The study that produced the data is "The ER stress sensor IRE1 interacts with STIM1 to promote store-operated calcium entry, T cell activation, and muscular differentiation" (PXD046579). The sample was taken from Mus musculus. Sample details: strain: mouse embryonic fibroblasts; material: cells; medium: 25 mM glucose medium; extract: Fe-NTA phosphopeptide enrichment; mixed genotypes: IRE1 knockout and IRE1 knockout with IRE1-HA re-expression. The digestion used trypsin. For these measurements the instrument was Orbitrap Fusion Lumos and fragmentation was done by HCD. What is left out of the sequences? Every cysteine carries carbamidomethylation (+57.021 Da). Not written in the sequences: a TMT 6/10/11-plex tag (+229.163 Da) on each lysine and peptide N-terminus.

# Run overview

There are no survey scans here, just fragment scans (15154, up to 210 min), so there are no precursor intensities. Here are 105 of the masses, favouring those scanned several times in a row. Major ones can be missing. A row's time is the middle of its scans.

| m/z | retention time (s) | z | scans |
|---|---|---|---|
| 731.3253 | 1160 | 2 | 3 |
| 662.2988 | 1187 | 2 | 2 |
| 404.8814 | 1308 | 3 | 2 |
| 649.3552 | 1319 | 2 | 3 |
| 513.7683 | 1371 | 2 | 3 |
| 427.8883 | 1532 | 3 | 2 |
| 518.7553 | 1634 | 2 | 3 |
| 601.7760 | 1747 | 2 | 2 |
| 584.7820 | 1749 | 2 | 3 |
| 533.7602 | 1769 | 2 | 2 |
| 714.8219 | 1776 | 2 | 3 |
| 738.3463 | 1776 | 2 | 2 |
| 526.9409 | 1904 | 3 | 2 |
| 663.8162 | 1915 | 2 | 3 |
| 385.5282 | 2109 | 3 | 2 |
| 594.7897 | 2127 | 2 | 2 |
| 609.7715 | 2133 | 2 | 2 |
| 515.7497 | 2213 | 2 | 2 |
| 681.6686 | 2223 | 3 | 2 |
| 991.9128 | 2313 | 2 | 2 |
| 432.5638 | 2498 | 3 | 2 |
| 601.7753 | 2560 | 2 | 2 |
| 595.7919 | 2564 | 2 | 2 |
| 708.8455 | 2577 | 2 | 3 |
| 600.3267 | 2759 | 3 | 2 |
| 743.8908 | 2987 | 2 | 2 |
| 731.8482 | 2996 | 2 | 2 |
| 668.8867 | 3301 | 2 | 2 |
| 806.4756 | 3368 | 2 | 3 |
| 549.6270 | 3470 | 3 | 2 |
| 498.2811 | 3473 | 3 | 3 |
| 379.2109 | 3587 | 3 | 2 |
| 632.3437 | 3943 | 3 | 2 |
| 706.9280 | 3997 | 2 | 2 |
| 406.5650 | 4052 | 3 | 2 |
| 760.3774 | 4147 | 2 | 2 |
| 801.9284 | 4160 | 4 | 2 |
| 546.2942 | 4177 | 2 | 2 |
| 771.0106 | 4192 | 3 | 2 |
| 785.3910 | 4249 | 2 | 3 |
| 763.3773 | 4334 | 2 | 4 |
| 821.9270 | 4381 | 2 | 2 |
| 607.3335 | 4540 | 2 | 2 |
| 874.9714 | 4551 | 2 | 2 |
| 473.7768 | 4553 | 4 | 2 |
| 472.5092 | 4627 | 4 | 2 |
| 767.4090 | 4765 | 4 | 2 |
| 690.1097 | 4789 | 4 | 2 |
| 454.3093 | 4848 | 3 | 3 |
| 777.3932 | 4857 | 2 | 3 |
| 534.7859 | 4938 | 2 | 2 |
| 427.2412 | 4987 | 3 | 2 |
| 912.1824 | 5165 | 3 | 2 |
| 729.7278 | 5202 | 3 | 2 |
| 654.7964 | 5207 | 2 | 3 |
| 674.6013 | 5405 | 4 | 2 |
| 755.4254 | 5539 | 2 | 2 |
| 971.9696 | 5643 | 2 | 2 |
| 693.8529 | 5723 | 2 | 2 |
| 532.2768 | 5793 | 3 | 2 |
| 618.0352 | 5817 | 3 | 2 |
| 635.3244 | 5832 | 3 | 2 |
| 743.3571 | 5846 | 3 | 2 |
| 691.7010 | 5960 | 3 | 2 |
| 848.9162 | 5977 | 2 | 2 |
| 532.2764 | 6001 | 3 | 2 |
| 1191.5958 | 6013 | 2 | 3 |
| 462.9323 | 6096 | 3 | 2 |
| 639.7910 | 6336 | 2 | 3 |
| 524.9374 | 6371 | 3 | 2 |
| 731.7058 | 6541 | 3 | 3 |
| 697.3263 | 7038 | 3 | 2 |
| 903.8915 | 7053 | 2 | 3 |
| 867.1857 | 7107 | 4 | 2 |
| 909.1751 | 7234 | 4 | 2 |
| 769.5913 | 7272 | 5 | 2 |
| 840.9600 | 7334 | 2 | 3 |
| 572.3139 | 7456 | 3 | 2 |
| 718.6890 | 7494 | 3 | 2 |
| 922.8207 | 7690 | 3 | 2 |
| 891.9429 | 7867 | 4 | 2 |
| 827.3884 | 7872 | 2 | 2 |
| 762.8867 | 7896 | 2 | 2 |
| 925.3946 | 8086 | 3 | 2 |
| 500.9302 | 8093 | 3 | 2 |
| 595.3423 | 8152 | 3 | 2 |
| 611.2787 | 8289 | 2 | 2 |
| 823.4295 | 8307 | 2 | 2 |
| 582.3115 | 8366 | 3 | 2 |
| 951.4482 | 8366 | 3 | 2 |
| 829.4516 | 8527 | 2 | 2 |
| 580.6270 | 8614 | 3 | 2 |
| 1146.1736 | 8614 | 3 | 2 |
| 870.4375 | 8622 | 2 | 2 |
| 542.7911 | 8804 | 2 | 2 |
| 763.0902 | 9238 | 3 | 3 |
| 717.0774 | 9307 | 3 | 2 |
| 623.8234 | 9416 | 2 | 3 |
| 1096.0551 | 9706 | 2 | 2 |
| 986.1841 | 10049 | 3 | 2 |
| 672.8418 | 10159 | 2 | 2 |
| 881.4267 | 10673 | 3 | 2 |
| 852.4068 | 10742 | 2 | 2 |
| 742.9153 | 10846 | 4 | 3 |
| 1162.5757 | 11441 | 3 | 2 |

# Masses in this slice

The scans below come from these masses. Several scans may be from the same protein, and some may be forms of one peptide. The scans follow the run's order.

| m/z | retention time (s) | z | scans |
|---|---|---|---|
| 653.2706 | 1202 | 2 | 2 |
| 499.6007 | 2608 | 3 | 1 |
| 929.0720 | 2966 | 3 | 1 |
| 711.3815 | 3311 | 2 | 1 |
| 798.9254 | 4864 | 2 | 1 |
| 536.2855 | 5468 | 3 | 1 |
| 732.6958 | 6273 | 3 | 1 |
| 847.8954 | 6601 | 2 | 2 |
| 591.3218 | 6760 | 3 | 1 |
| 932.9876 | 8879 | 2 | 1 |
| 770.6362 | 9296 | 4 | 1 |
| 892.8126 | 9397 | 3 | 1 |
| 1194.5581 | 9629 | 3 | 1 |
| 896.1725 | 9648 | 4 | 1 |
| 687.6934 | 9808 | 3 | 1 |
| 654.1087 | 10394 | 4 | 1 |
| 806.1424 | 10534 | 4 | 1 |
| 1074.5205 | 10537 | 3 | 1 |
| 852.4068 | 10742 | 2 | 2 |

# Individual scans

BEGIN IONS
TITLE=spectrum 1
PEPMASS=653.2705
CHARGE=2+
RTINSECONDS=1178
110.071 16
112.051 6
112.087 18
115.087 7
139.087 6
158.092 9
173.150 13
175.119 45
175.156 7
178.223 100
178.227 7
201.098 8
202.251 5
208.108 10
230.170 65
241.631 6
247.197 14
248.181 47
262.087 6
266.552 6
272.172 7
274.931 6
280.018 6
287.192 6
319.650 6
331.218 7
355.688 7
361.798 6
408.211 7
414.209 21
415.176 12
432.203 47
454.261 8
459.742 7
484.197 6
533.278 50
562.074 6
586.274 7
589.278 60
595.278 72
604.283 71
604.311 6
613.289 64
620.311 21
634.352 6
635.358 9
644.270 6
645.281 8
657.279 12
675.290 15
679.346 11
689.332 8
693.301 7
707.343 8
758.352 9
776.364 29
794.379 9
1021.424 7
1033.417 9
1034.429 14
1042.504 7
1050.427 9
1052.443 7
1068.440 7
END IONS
Ions assigned:
  175.119 y1
  432.203 y3
  331.218 b1
  533.278 b3
  620.311 b4
  707.343 b5
  158.092 y1-17
  415.176 y3-17
  675.290 y6-98
  689.332 b5-18
  776.364 b6-98
  679.346 a5
  604.283 precursor-98(2+)
  644.270 precursor-18(2+)
  112.087 Imm-R-17
  230.170 intact tag
Best candidate: TSDSSS[+79.9663]PCR (highly likely)
Protein: Zinc finger protein 592 (Znf592, Q8BHZ4)

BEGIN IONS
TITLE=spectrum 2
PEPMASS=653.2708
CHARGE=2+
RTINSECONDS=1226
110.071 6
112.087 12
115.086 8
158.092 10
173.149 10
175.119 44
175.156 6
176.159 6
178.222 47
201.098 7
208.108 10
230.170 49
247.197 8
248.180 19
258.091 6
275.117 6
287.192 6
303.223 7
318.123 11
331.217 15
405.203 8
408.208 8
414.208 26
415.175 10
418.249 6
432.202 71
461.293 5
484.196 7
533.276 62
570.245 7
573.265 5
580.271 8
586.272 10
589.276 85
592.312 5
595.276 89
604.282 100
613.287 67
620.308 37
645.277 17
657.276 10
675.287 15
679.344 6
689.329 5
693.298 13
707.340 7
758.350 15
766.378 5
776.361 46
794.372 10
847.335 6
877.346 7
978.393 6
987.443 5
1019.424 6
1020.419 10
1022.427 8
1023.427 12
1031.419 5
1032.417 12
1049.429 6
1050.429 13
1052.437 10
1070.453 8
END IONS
Same precursor as scan 1. Shared peaks include that scan's b1, b3, b4, b5, y1 and y3.
Ions assigned:
  175.119 y1
  432.202 y3
  331.217 b1
  418.249 b2
  533.276 b3
  620.308 b4
  707.340 b5
  158.092 y1-17
  318.123 y2-17
  415.175 y3-17
  675.287 y6-98
  877.346 y8-98
  689.329 b5-18
  776.361 b6-98
  303.223 a1
  592.312 a4
  679.344 a5
  604.282 precursor-98(2+)
  112.087 Imm-R-17
  230.170 intact tag
Best candidate: TSDSSS[+79.9663]PCR (highly likely)
Protein: Zinc finger protein 592 (Znf592, Q8BHZ4)

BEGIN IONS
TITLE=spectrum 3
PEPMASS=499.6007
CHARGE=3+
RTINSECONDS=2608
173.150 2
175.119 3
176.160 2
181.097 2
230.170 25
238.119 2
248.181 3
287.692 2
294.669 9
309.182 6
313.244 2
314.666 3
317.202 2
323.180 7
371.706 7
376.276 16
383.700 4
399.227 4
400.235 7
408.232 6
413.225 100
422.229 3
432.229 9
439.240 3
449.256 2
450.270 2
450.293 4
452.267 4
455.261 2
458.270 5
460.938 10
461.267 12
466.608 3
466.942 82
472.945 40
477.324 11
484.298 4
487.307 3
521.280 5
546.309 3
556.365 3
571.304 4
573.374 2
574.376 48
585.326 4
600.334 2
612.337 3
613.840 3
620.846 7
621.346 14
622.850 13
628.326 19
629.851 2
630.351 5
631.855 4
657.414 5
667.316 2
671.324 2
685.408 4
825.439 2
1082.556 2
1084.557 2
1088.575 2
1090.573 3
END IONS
Ions assigned:
  376.276 y1
  477.324 y2
  574.376 y3
  287.692 y3(2+)
  317.202 b1
  432.229 b2
  294.669 b3(2+)
  323.180 b4(2+)
  371.706 b5(2+)
  556.365 y3-18
  657.414 y4-98
  484.298 y7-98(2+)
  571.304 b3-17
  628.326 b4-17
  314.666 b4-17(2+)
  825.439 b6-98
  413.225 b6-98(2+)
  466.942 precursor-98(3+)
  230.170 intact tag
Best candidate: SDRGPT[+79.9663]PTK (almost certain)
Protein: Signal-induced proliferation-associated 1-like protein 1 (Sipa1l1, Q8C0T5)

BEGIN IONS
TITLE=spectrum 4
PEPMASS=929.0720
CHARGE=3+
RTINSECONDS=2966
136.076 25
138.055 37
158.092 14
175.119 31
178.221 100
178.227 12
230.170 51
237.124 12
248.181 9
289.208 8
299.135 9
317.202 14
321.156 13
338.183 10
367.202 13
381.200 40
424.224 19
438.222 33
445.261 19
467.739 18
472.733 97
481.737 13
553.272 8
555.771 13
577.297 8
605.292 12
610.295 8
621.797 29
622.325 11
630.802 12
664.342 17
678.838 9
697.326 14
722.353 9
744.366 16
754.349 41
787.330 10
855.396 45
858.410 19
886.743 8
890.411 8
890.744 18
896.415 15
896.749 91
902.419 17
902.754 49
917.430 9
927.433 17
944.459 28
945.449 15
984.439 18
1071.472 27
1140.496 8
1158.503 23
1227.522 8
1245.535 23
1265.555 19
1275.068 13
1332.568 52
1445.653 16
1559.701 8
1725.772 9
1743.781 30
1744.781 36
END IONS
Ions assigned:
  175.119 y1
  338.183 y2
  553.272 y5
  610.295 y6
  697.326 y7
  754.349 y8
  855.396 y9
  984.439 y10
  1071.472 y11
  1158.503 y12
  1245.535 y13
  1332.568 y14
  1445.653 y15
  1559.701 y16
  1743.781 y18
  317.202 b1
  445.261 b2
  605.292 b3
  381.200 b4(2+)
  438.222 b5(2+)
  158.092 y1-17
  321.156 y2-17
  1140.496 y12-18
  1227.522 y13-18
  1725.772 y18-18
  744.366 b4-17
  858.410 b5-17
  944.459 b6-98
  472.733 b6-98(2+)
  621.797 b9-98(2+)
  289.208 a1
  577.297 a3
  896.415 precursor-98(3+)
  299.135 internal PSN
  136.076 Imm-Y
  230.170 intact tag
  1744.781 y18 13C
Best candidate: SQCRNS[+79.9663]PSNLSSSSETGSGGGTYR (highly likely); else SQCRNSPS[+79.9663]NLSSSSETGSGGGTYR (less likely)
These differ only in where the modification sits.
Protein: Signal-induced proliferation-associated 1-like protein 1 (Sipa1l1, Q8C0T5)

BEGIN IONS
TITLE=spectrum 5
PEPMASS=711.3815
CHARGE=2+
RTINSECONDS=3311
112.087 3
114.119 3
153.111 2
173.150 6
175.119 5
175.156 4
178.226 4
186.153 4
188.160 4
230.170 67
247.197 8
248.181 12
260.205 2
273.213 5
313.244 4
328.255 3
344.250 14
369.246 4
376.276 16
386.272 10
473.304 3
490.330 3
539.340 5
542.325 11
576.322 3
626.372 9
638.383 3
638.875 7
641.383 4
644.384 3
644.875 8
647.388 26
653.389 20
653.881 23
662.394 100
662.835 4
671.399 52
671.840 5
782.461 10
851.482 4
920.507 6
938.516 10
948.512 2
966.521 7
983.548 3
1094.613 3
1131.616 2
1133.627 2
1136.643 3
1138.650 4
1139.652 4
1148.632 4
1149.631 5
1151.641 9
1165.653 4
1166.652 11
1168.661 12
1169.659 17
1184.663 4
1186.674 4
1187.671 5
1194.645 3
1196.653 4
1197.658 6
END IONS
Ions assigned:
  376.276 y1
  539.340 y2
  626.372 y3
  782.461 y5
  386.272 b1
  473.304 b2
  851.482 y6-98
  938.516 y7-98
  542.325 b3-98
  948.512 b7-98
  662.394 precursor-98(2+)
  112.087 Imm-R-17
  230.170 intact tag
Best candidate: RSS[+79.9663]GVSYK (almost certain)
Protein: Cation-independent mannose-6-phosphate receptor (Igf2r, Q07113)

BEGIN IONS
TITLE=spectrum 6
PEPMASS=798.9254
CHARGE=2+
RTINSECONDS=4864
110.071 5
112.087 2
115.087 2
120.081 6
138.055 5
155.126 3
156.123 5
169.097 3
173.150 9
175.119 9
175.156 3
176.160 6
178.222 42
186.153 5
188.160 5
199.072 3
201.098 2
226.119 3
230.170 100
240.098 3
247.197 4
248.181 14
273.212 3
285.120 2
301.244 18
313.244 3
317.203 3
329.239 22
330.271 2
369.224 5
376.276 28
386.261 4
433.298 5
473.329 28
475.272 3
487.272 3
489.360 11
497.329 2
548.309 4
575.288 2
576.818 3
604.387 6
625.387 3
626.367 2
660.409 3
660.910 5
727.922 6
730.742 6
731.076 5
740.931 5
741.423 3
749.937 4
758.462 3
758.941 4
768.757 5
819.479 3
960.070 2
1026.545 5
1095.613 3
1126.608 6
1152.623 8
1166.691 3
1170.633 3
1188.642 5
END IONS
Ions assigned:
  376.276 y1
  473.329 y2
  329.239 b1
  497.329 b3
  1170.633 y10-98
  1026.545 b9-98
  301.244 a1
  749.937 precursor-98(2+)
  230.170 intact tag
Best candidate: VPAASNSTS[+79.9663]PK (about even); else VPAAS[+79.9663]NSTSPK (less likely); else VPAASNS[+79.9663]TSPK (less likely); else VPAASNST[+79.9663]SPK (less likely)
These differ only in where the modification sits.
Protein: Histone-lysine N-methyltransferase KMT5B (Kmt5b, Q3U8K7)

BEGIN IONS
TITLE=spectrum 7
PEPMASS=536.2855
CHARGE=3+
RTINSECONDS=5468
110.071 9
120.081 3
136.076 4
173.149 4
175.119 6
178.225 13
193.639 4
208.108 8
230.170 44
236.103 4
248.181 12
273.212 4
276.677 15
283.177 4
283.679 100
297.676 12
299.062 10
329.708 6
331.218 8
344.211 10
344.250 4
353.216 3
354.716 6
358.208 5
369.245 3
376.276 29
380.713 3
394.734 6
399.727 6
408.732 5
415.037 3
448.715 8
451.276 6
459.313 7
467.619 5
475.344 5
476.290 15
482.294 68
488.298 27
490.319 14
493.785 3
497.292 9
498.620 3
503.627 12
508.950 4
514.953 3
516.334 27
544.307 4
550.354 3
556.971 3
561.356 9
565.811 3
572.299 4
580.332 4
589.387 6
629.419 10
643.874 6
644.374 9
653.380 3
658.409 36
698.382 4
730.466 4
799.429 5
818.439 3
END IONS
Ions assigned:
  376.276 y1
  580.332 y3
  193.639 b1(2+)
  459.313 y2-64
  516.334 y3-64
  629.419 y4-64
  730.466 y5-64
  276.677 b3-98(2+)
  358.208 b4-98(2+)
  408.732 b5-98(2+)
  448.715 b5-18(2+)
  493.785 b7-98(2+)
  503.627 precursor-98(3+)
  514.953 precursor-64(3+)
  136.076 Imm-Y
  230.170 intact tag
Best candidate: RPS[+79.9663]YTLGM[+15.9949]K (highly likely)
Protein: Signal-induced proliferation-associated 1-like protein 1 (Sipa1l1, Q8C0T5)

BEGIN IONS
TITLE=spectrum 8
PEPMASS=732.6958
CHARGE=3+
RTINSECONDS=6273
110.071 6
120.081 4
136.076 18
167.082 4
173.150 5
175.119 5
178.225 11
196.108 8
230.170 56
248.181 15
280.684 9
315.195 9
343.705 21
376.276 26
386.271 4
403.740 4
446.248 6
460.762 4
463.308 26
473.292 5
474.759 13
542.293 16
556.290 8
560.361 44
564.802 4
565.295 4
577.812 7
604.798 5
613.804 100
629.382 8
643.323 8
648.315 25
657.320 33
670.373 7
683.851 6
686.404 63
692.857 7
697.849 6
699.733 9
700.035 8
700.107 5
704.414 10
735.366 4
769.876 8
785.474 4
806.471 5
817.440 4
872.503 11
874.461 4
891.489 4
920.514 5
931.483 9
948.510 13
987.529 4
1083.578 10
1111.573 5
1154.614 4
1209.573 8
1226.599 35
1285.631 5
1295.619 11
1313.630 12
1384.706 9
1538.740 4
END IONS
Ions assigned:
  376.276 y1
  463.308 y2
  560.361 y3
  280.684 y3(2+)
  386.271 b1
  891.489 b6
  446.248 b6(2+)
  948.510 b7
  474.759 b7(2+)
  1111.573 b8
  556.290 b8(2+)
  1226.599 b9
  613.804 b9(2+)
  1313.630 b10
  657.320 b10(2+)
  735.366 b12(2+)
  629.382 y4-98
  315.195 y4-98(2+)
  686.404 y5-98
  343.705 y5-98(2+)
  785.474 y6-98
  872.503 y7-98
  987.529 y8-98
  670.373 b4-17
  817.440 b5-17
  874.461 b6-17
  931.483 b7-17
  1209.573 b9-17
  604.798 b9-18(2+)
  1295.619 b10-18
  648.315 b10-18(2+)
  697.849 b11-18(2+)
  1538.740 b13-98
  769.876 b13-98(2+)
  920.514 a7
  1083.578 a8
  1285.631 a10
  700.035 precursor-98(3+)
  120.081 Imm-F
  136.076 Imm-Y
  230.170 intact tag
Best candidate: RAETFGGYDSVGS[+79.9663]PSK (almost certain)
Protein: Rho guanine nucleotide exchange factor 18 (Arhgef18, Q6P9R4)

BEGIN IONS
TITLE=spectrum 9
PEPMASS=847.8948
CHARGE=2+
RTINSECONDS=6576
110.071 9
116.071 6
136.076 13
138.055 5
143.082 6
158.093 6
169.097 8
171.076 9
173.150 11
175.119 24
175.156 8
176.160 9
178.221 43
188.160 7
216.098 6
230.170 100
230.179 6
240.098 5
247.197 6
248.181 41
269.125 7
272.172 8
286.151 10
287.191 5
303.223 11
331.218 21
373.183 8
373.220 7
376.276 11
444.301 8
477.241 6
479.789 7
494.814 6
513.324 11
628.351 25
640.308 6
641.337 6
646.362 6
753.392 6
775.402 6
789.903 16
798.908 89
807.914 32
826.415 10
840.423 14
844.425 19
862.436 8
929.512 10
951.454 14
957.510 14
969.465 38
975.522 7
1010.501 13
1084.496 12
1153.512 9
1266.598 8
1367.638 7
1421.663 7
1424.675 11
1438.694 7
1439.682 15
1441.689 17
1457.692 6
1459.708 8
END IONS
Ions assigned:
  175.119 y1
  477.241 y4
  640.308 y5
  753.392 y6
  840.423 y7
  969.465 y8
  1084.496 y9
  331.218 b1
  444.301 b2
  158.093 y1-17
  286.151 y2-17
  373.183 y3-17
  951.454 y8-18
  1153.512 y10-98
  1266.598 y11-98
  513.324 b3-98
  628.351 b4-98
  844.425 b6-98
  957.510 b7-98
  303.223 a1
  798.908 precursor-98(2+)
  216.098 internal SQ
  136.076 Imm-Y
  230.170 intact tag
Best candidate: TLS[+79.9663]DESIYSSQR (highly likely)
Protein: Signal-induced proliferation-associated 1-like protein 1 (Sipa1l1, Q8C0T5)

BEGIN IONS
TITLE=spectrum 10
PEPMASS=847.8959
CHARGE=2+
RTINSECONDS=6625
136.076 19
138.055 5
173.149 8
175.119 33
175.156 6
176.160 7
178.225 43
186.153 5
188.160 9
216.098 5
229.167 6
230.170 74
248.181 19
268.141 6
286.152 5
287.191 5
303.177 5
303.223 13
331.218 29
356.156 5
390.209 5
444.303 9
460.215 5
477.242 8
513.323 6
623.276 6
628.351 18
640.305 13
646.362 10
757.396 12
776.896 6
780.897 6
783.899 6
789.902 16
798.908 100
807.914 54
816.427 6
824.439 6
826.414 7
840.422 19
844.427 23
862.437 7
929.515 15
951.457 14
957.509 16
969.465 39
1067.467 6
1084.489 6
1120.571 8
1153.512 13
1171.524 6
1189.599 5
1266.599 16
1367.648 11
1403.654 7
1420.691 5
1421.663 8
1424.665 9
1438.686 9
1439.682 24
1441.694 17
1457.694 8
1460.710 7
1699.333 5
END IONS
The same precursor as scan 9. The peaks in common include scan 9's b1, b2, y1, y4, y5, y7, y8 and y9.
Ions assigned:
  175.119 y1
  303.177 y2
  390.209 y3
  477.242 y4
  640.305 y5
  840.422 y7
  969.465 y8
  1084.489 y9
  331.218 b1
  444.303 b2
  286.152 y2-17
  460.215 y4-17
  623.276 y5-17
  951.457 y8-18
  1067.467 y9-17
  1153.512 y10-98
  1266.599 y11-98
  513.323 b3-98
  628.351 b4-98
  757.396 b5-98
  844.427 b6-98
  957.509 b7-98
  1120.571 b8-98
  303.223 a1
  798.908 precursor-98(2+)
  216.098 internal SQ
  136.076 Imm-Y
  230.170 intact tag
Best candidate: TLS[+79.9663]DESIYSSQR (almost certain)
Protein: Signal-induced proliferation-associated 1-like protein 1 (Sipa1l1, Q8C0T5)

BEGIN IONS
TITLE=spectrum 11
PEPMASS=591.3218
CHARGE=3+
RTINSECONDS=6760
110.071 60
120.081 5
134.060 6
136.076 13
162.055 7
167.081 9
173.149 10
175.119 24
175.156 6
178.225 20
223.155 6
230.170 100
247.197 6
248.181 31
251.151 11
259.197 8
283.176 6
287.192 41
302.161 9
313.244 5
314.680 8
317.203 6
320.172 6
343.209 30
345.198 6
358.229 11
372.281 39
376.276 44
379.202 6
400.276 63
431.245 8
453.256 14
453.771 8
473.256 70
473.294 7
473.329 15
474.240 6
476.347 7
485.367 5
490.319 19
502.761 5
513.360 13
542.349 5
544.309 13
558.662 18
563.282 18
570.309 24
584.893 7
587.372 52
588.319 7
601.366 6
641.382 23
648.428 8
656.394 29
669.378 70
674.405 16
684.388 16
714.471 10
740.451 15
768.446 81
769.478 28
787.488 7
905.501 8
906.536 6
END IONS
Ions assigned:
  376.276 y1
  490.319 y2
  587.372 y3
  502.761 y6(2+)
  358.229 b1
  473.256 b2
  570.309 b3
  669.378 b4
  768.446 b5
  905.501 b6
  453.256 b6(2+)
  473.294 y2-17
  656.394 y4-98
  769.478 y5-98
  906.536 y6-98
  453.771 y6-98(2+)
  601.366 y9-98(2+)
  544.309 b8-98(2+)
  641.382 a4
  740.451 a5
  558.662 precursor-98(3+)
  223.155 internal HL-28
  251.151 internal HL
  110.071 Imm-H
  230.170 intact tag
Best candidate: QDPVVHLS[+79.9663]PNK (almost certain)
Protein: Signal-induced proliferation-associated 1-like protein 1 (Sipa1l1, Q8C0T5)

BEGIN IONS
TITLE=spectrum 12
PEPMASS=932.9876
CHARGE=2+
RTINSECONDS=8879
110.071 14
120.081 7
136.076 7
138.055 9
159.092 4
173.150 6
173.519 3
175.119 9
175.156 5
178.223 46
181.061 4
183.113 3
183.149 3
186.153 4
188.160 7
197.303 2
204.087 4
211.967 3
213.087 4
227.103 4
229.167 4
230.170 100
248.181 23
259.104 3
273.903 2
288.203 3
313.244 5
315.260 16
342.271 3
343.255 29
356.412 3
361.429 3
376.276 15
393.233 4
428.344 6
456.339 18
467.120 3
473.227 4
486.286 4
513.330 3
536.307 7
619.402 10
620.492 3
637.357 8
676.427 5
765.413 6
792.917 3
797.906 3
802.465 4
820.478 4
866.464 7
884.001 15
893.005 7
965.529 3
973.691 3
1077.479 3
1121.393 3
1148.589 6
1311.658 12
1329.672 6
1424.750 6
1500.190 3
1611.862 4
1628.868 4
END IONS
Ions assigned:
  376.276 y1
  536.307 y2
  637.357 y3
  765.413 y5
  866.464 y6
  965.529 y7
  343.255 b1
  456.339 b2
  619.402 b3
  676.427 b4
  1329.672 b11
  1148.589 y10-98
  1424.750 y12-98
  802.465 b6-98
  1311.658 b11-18
  315.260 a1
  428.344 a2
  884.001 precursor-98(2+)
  136.076 Imm-Y
  230.170 intact tag
Best candidate: IIYGGS[+79.9663]VTGATCK (almost certain)
Protein: Triosephosphate isomerase (Tpi1, P17751)

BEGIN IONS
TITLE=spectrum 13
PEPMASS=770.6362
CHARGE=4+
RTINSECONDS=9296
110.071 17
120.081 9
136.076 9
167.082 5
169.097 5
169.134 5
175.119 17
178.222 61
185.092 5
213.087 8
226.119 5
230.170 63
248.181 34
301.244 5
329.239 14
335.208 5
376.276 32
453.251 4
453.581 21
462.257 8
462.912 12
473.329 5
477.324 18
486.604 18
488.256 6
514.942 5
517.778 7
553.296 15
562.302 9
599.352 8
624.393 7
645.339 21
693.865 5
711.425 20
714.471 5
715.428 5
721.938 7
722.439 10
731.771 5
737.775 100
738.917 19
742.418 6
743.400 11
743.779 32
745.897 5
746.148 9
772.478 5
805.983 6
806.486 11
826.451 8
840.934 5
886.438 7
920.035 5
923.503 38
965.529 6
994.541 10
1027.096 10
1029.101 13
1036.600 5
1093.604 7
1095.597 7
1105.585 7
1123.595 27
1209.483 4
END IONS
Ions assigned:
  376.276 y1
  477.324 y2
  624.393 y3
  711.425 y4
  826.451 y5
  923.503 y6
  462.257 y6(2+)
  994.541 y7
  1093.604 y8
  329.239 b1
  965.529 b7
  1123.595 b9
  562.302 b9(2+)
  453.251 y6-18(2+)
  517.778 b8-18(2+)
  1105.585 b9-18
  553.296 b9-18(2+)
  645.339 b11-98(2+)
  693.865 b12-98(2+)
  743.400 b13-98(2+)
  301.244 a1
  1095.597 a9
  746.148 precursor-98(4+)
  110.071 Imm-H
  120.081 Imm-F
  230.170 intact tag
Best candidate: VPVSHTDSAPS[+79.9663]PVGCSVVAPDSFTK (more likely than not); else VPVSHTDS[+79.9663]APSPVGCSVVAPDSFTK (less likely); else VPVS[+79.9663]HTDSAPSPVGCSVVAPDSFTK (less likely)
These differ only in where the modification sits.
Protein: Histone-lysine N-methyltransferase KMT5B (Kmt5b, Q3U8K7)

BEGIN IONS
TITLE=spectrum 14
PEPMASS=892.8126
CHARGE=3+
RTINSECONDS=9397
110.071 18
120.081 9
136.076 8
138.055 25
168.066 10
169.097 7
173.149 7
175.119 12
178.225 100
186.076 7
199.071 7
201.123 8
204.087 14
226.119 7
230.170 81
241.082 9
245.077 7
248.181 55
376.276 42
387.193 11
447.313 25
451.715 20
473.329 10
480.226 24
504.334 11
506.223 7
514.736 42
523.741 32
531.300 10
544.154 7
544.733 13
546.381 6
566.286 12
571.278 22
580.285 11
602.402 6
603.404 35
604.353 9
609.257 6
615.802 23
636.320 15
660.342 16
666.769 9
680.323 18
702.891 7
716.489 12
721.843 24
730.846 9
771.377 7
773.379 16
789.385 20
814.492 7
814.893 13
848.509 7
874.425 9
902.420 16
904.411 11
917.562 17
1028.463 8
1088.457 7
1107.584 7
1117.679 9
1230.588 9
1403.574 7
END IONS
Ions assigned:
  376.276 y1
  447.313 y2
  546.381 y3
  603.404 y4
  716.489 y5
  917.562 y7
  1117.679 y9
  636.320 b3
  773.379 b4
  387.193 b4(2+)
  902.420 b5
  451.715 b5(2+)
  480.226 b6(2+)
  523.741 b7(2+)
  580.285 b8(2+)
  1230.588 b9
  615.802 b9(2+)
  680.323 b10(2+)
  730.846 b11(2+)
  1028.463 b7-18
  514.736 b7-18(2+)
  571.278 b8-18(2+)
  721.843 b11-18(2+)
  771.377 b12-18(2+)
  814.893 b13-18(2+)
  874.425 a5
  201.123 internal SL
  110.071 Imm-H
  136.076 Imm-Y
  230.170 intact tag
Best candidate: YENHEGSLAETVSISNLGVAK (almost certain)
Protein: Cation-independent mannose-6-phosphate receptor (Igf2r, Q07113)

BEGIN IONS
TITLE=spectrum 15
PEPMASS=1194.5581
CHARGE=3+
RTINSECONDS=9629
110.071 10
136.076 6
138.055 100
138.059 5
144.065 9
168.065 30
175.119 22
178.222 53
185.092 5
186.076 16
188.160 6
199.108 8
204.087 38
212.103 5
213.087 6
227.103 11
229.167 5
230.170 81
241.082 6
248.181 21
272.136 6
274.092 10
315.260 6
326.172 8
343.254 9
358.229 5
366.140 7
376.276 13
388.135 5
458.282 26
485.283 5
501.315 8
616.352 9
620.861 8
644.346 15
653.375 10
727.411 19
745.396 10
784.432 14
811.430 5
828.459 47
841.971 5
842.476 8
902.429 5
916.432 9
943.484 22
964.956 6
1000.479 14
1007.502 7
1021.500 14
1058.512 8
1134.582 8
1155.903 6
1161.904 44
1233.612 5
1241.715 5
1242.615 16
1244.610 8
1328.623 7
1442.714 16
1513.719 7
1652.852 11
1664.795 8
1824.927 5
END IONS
Ions assigned:
  175.119 y1
  501.315 y4
  727.411 y6
  828.459 y7
  943.484 y8
  1058.512 y9
  1244.610 y11
  1442.714 y13
  1652.852 y15
  1824.927 y17
  1134.582 y21(2+)
  1242.615 y23(2+)
  343.254 b1
  458.282 b2
  644.346 b4
  745.396 b5
  272.136 y2-17
  811.430 y7-17
  1328.623 y12-17
  1233.612 y23-18(2+)
  1513.719 y29-98(2+)
  1000.479 b8-98
  916.432 b16-98(2+)
  964.956 b17-98(2+)
  1021.500 b18-98(2+)
  315.260 a1
  616.352 a4
  1161.904 precursor-98(3+)
  326.172 internal PEV
  230.170 intact tag
Best candidate: LDGETAS[+79.9663]DSESRAETAPLPTSVDDTPEVLNR (highly likely); else LDGET[+79.9663]ASDSESRAETAPLPTSVDDTPEVLNR (less likely); else LDGETASDS[+79.9663]ESRAETAPLPTSVDDTPEVLNR (less likely)
These differ only in where the modification sits.
Protein: Phosphatidate cytidylyltransferase 2 (Cds2, Q99L43)

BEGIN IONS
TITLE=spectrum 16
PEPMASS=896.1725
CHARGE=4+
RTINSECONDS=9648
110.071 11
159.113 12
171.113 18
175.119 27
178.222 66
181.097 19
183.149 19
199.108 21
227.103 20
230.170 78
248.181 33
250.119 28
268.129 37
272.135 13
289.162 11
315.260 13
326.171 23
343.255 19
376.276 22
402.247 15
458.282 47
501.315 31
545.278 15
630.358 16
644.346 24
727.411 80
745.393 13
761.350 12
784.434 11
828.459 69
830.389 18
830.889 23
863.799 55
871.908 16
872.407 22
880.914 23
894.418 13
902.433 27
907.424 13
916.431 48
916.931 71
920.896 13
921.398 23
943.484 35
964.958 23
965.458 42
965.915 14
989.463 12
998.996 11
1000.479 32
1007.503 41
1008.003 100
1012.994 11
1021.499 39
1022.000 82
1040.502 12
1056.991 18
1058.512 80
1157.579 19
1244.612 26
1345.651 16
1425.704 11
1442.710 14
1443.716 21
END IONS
Same neutral mass as scan 15, at another charge and at about the same time. The peaks in common include that scan's y1, y4, y6, y7, y8, y9, y11 and y13.
Ions assigned:
  175.119 y1
  289.162 y2
  402.247 y3
  501.315 y4
  630.358 y5
  727.411 y6
  828.459 y7
  943.484 y8
  1058.512 y9
  1157.579 y10
  1244.612 y11
  1345.651 y12
  1442.710 y13
  343.255 b1
  458.282 b2
  644.346 b4
  745.393 b5
  272.135 y2-17
  1040.502 y9-18
  1000.479 b8-98
  830.389 b14-98(2+)
  880.914 b15-98(2+)
  920.896 b15-18(2+)
  916.431 b16-98(2+)
  964.958 b17-98(2+)
  1021.499 b18-98(2+)
  315.260 a1
  171.113 internal PT-28
  181.097 internal PT-18
  199.108 internal PT
  227.103 internal PE
  326.171 internal PEV
  230.170 intact tag
  830.889 b14-98(2+) 13C
  916.931 b16-98(2+) 13C
  921.398 b15-18(2+) 13C
  965.458 b17-98(2+) 13C
  1022.000 b18-98(2+) 13C
  1443.716 y13 13C
Best candidate: LDGETAS[+79.9663]DSESRAETAPLPTSVDDTPEVLNR (about even); else LDGETASDS[+79.9663]ESRAETAPLPTSVDDTPEVLNR (less likely); else LDGETASDSES[+79.9663]RAETAPLPTSVDDTPEVLNR (less likely); else LDGET[+79.9663]ASDSESRAETAPLPTSVDDTPEVLNR (less likely)
These differ only in where the modification sits.
Protein: Phosphatidate cytidylyltransferase 2 (Cds2, Q99L43)

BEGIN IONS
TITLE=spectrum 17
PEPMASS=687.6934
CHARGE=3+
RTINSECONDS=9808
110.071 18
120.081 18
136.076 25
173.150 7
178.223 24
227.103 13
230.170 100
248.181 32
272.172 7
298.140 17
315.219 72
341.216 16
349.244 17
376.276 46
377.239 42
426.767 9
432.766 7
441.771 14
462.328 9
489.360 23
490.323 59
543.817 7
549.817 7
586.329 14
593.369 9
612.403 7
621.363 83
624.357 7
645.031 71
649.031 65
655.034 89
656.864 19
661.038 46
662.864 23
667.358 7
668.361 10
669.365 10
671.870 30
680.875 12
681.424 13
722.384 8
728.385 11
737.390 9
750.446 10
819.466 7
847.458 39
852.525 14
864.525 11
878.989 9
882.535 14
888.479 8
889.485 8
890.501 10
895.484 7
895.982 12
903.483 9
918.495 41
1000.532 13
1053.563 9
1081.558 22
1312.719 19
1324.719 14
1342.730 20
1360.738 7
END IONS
Ions assigned:
  376.276 y1
  315.219 y3(2+)
  377.239 b1
  490.323 b2
  621.363 b3
  847.458 b5
  918.495 b6
  1081.558 b7
  612.403 y3-17
  882.535 y6-98
  441.771 y6-98(2+)
  1342.730 y10-98
  671.870 y10-98(2+)
  737.390 y11-98(2+)
  349.244 a1
  462.328 a2
  593.369 a3
  819.466 a5
  890.501 a6
  1053.563 a7
  655.034 precursor-98(3+)
  227.103 internal PE
  298.140 internal PEA
  120.081 Imm-F
  136.076 Imm-Y
  230.170 intact tag
Best candidate: FLMPEAYPSS[+79.9663]PRK (highly likely); else FLMPEAYPS[+79.9663]SPRK (less likely)
These differ only in where the modification sits.
Protein: Signal-induced proliferation-associated 1-like protein 1 (Sipa1l1, Q8C0T5)

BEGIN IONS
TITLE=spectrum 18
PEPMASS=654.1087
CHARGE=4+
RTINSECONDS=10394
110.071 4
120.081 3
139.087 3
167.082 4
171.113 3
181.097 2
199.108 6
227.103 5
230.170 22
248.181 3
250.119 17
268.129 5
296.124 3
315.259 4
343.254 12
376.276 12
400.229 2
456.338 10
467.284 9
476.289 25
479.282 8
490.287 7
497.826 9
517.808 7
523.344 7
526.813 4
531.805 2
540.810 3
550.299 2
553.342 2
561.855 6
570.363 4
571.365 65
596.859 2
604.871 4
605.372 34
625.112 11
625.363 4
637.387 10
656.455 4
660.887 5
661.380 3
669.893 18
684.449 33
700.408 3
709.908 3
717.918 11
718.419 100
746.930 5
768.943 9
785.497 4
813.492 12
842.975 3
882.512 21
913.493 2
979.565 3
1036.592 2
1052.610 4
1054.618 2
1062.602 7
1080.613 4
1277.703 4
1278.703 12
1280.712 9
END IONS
Ions assigned:
  376.276 y1
  523.344 y2
  637.387 y3
  497.826 y4(2+)
  561.855 y5(2+)
  605.372 y6(2+)
  669.893 y7(2+)
  718.419 y8(2+)
  479.282 y8(3+)
  768.943 y9(2+)
  343.254 b1
  456.338 b2
  571.365 b3
  684.449 b4
  813.492 b5
  553.342 y5-17(2+)
  596.859 y6-17(2+)
  660.887 y7-18(2+)
  661.380 y7-17(2+)
  709.908 y8-17(2+)
  882.512 b6-98
  979.565 b7-98
  1080.613 b8-98
  315.259 a1
  656.455 a4
  785.497 a5
  171.113 internal PT-28
  181.097 internal PT-18
  199.108 internal PT
  227.103 internal PE
  913.493 internal PESQKN
  120.081 Imm-F
  230.170 intact tag
Best candidate: LIDLES[+79.9663]PTPESQKNFK (almost certain)
Protein: Signal-induced proliferation-associated 1-like protein 1 (Sipa1l1, Q8C0T5)

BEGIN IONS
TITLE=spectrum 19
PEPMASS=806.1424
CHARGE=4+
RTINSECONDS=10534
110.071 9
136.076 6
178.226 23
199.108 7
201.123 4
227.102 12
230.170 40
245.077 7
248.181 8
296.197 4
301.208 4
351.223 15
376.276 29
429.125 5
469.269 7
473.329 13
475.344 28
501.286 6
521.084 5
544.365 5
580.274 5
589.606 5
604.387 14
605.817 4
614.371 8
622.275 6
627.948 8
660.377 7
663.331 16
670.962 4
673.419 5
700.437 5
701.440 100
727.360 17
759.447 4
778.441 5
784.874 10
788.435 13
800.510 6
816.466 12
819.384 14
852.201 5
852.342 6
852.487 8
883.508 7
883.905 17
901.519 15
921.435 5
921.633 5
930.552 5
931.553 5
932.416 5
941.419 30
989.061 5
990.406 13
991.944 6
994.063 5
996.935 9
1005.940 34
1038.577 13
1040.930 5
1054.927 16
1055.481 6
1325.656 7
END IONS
Ions assigned:
  376.276 y1
  475.344 y2
  604.387 y3
  701.440 y4
  351.223 y4(2+)
  800.510 y5
  301.208 b1
  501.286 b3
  614.371 b4
  788.435 b6
  901.519 b7
  1038.577 b8
  605.817 b10(2+)
  1325.656 b11
  663.331 b11(2+)
  727.360 b12(2+)
  784.874 b13(2+)
  990.406 b16(2+)
  1054.927 b17(2+)
  883.508 b7-18
  819.384 b14-98(2+)
  883.905 b15-98(2+)
  941.419 b16-98(2+)
  1005.940 b17-98(2+)
  1055.481 b18-98(2+)
  199.108 internal PE-28
  201.123 internal LS
  227.102 internal PE
  245.077 internal ED
  110.071 Imm-H
  230.170 intact tag
Best candidate: AEALSSLHGDDQDS[+79.9663]EDEVLTVPEVK (almost certain)
Protein: Cation-independent mannose-6-phosphate receptor (Igf2r, Q07113)
Another precursor seems to contribute: ISTEVGITNVDLSTVDKDQSIAPK (4+, m/z 805.21): y2 473.329, y3 544.365, b4 660.377, b5 759.447, b6 816.466

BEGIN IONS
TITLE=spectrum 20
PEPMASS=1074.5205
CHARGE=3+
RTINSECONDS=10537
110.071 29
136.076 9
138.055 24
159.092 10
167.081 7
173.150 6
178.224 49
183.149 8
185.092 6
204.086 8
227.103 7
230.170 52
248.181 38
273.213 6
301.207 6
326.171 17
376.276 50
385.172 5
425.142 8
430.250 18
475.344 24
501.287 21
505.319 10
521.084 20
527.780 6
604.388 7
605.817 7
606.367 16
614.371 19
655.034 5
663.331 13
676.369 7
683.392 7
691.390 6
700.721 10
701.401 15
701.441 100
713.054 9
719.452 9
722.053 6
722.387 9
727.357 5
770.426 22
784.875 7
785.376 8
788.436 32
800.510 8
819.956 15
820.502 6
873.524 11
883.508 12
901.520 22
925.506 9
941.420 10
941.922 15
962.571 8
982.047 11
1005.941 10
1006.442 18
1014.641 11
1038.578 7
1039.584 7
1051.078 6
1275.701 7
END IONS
Same neutral mass as scan 19, at another charge and at about the same time. Shared peaks include scan 19's b11(2+), b12(2+), b13(2+), y1, y2, y3, y4 and y5.
Ions assigned:
  376.276 y1
  475.344 y2
  604.388 y3
  701.441 y4
  800.510 y5
  1014.641 y7
  301.207 b1
  430.250 b2
  501.287 b3
  614.371 b4
  701.401 b5
  788.436 b6
  901.520 b7
  1038.578 b8
  605.817 b10(2+)
  663.331 b11(2+)
  727.357 b12(2+)
  784.875 b13(2+)
  683.392 b5-18
  770.426 b6-18
  883.508 b7-18
  941.420 b16-98(2+)
  1005.941 b17-98(2+)
  273.213 a1
  873.524 a7
  227.103 internal PE
  326.171 internal VPE
  425.142 internal HGDD
  110.071 Imm-H
  230.170 intact tag
  785.376 b13(2+) 13C
  941.922 b16-98(2+) 13C
  1006.442 b17-98(2+) 13C
  1039.584 b8 13C
Best candidate: AEALSSLHGDDQDS[+79.9663]EDEVLTVPEVK (almost certain)
Protein: Cation-independent mannose-6-phosphate receptor (Igf2r, Q07113)

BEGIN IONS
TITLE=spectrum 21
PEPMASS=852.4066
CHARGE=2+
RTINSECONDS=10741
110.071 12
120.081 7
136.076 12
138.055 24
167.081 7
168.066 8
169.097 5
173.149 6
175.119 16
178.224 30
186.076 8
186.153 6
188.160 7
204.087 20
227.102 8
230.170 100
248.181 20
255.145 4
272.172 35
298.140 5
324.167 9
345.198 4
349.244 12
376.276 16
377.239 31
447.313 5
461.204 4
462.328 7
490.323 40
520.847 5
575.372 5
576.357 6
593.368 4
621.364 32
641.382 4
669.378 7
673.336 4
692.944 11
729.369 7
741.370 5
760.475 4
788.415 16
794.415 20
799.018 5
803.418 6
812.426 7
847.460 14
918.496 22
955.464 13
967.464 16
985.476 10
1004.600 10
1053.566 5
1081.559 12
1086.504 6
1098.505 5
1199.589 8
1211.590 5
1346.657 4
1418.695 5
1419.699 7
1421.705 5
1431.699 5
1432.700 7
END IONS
Against scan 17, the neutral mass is about 357.26 Da lighter. Recurring here: scan 17's b1, b2, b3, b5, b6 and b7.
Ions assigned:
  175.119 y1
  272.172 y2
  377.239 b1
  490.323 b2
  621.364 b3
  847.460 b5
  918.496 b6
  1081.559 b7
  255.145 y2-17
  985.476 y9-98
  349.244 a1
  462.328 a2
  593.368 a3
  1053.566 a7
  803.418 precursor-98(2+)
  298.140 internal PEA
  461.204 internal PEAY
  120.081 Imm-F
  136.076 Imm-Y
  230.170 intact tag
Best candidate: FLMPEAYPSS[+79.9663]PR (highly likely); else FLMPEAYPS[+79.9663]SPR (less likely)
These differ only in where the modification sits.
Protein: Signal-induced proliferation-associated 1-like protein 1 (Sipa1l1, Q8C0T5)

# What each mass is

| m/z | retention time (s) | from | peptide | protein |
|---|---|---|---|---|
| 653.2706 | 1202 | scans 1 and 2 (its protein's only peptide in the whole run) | TSDSSS[+79.9663]PCR | Znf592 (rests on one peptide) |
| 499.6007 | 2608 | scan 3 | SDRGPT[+79.9663]PTK | Sipa1l1 |
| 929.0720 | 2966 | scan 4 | SQCRNS[+79.9663]PSNLSSSSETGSGGGTYR (site uncertain) | Sipa1l1 |
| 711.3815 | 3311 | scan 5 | RSS[+79.9663]GVSYK | Igf2r |
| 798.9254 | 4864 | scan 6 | VPAASNSTS[+79.9663]PK (site uncertain) | Kmt5b |
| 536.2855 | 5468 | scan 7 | RPS[+79.9663]YTLGM[+15.9949]K | Sipa1l1 |
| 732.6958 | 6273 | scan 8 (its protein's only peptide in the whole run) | RAETFGGYDSVGS[+79.9663]PSK | Arhgef18 (rests on one peptide) |
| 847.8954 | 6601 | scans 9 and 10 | TLS[+79.9663]DESIYSSQR | Sipa1l1 |
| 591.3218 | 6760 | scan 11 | QDPVVHLS[+79.9663]PNK | Sipa1l1 |
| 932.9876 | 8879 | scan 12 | IIYGGS[+79.9663]VTGATCK | Tpi1 |
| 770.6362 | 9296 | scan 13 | VPVSHTDSAPS[+79.9663]PVGCSVVAPDSFTK (site uncertain) | Kmt5b |
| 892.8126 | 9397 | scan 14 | YENHEGSLAETVSISNLGVAK | Igf2r |
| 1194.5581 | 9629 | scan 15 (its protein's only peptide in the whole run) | LDGETAS[+79.9663]DSESRAETAPLPTSVDDTPEVLNR (site uncertain) | Cds2 (rests on one peptide) |
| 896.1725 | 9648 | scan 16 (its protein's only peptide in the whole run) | LDGETAS[+79.9663]DSESRAETAPLPTSVDDTPEVLNR (site uncertain) | Cds2 (rests on one peptide) |
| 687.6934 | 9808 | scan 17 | FLMPEAYPSS[+79.9663]PRK (site uncertain) | Sipa1l1 |
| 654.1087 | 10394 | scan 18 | LIDLES[+79.9663]PTPESQKNFK | Sipa1l1 |
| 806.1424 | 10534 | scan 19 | AEALSSLHGDDQDS[+79.9663]EDEVLTVPEVK | Igf2r |
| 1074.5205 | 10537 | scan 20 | AEALSSLHGDDQDS[+79.9663]EDEVLTVPEVK | Igf2r |
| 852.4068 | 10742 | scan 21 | FLMPEAYPSS[+79.9663]PR (site uncertain) | Sipa1l1 |

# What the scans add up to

- Scans 3, 4, 7, 9, 10, 11, 17, 18 and 21: 8 peptides of Signal-induced proliferation-associated 1-like protein 1 (Sipa1l1, Q8C0T5). These scans cover residues 153-165, 234-242, 1144-1167, 1242-1252, 1523-1538, 1562-1573 and 1609-1617 of its 1782 residues.
- Scans 5, 14, 19 and 20: 3 peptides of Cation-independent mannose-6-phosphate receptor (Igf2r, Q07113). These scans cover residues 827-847, 2335-2342 and 2388-2412 of its 2483 residues.
- Scans 6 and 13: 2 peptides of Histone-lysine N-methyltransferase KMT5B (Kmt5b, Q3U8K7). These scans cover residues 419-429 and 660-684 of its 883 residues.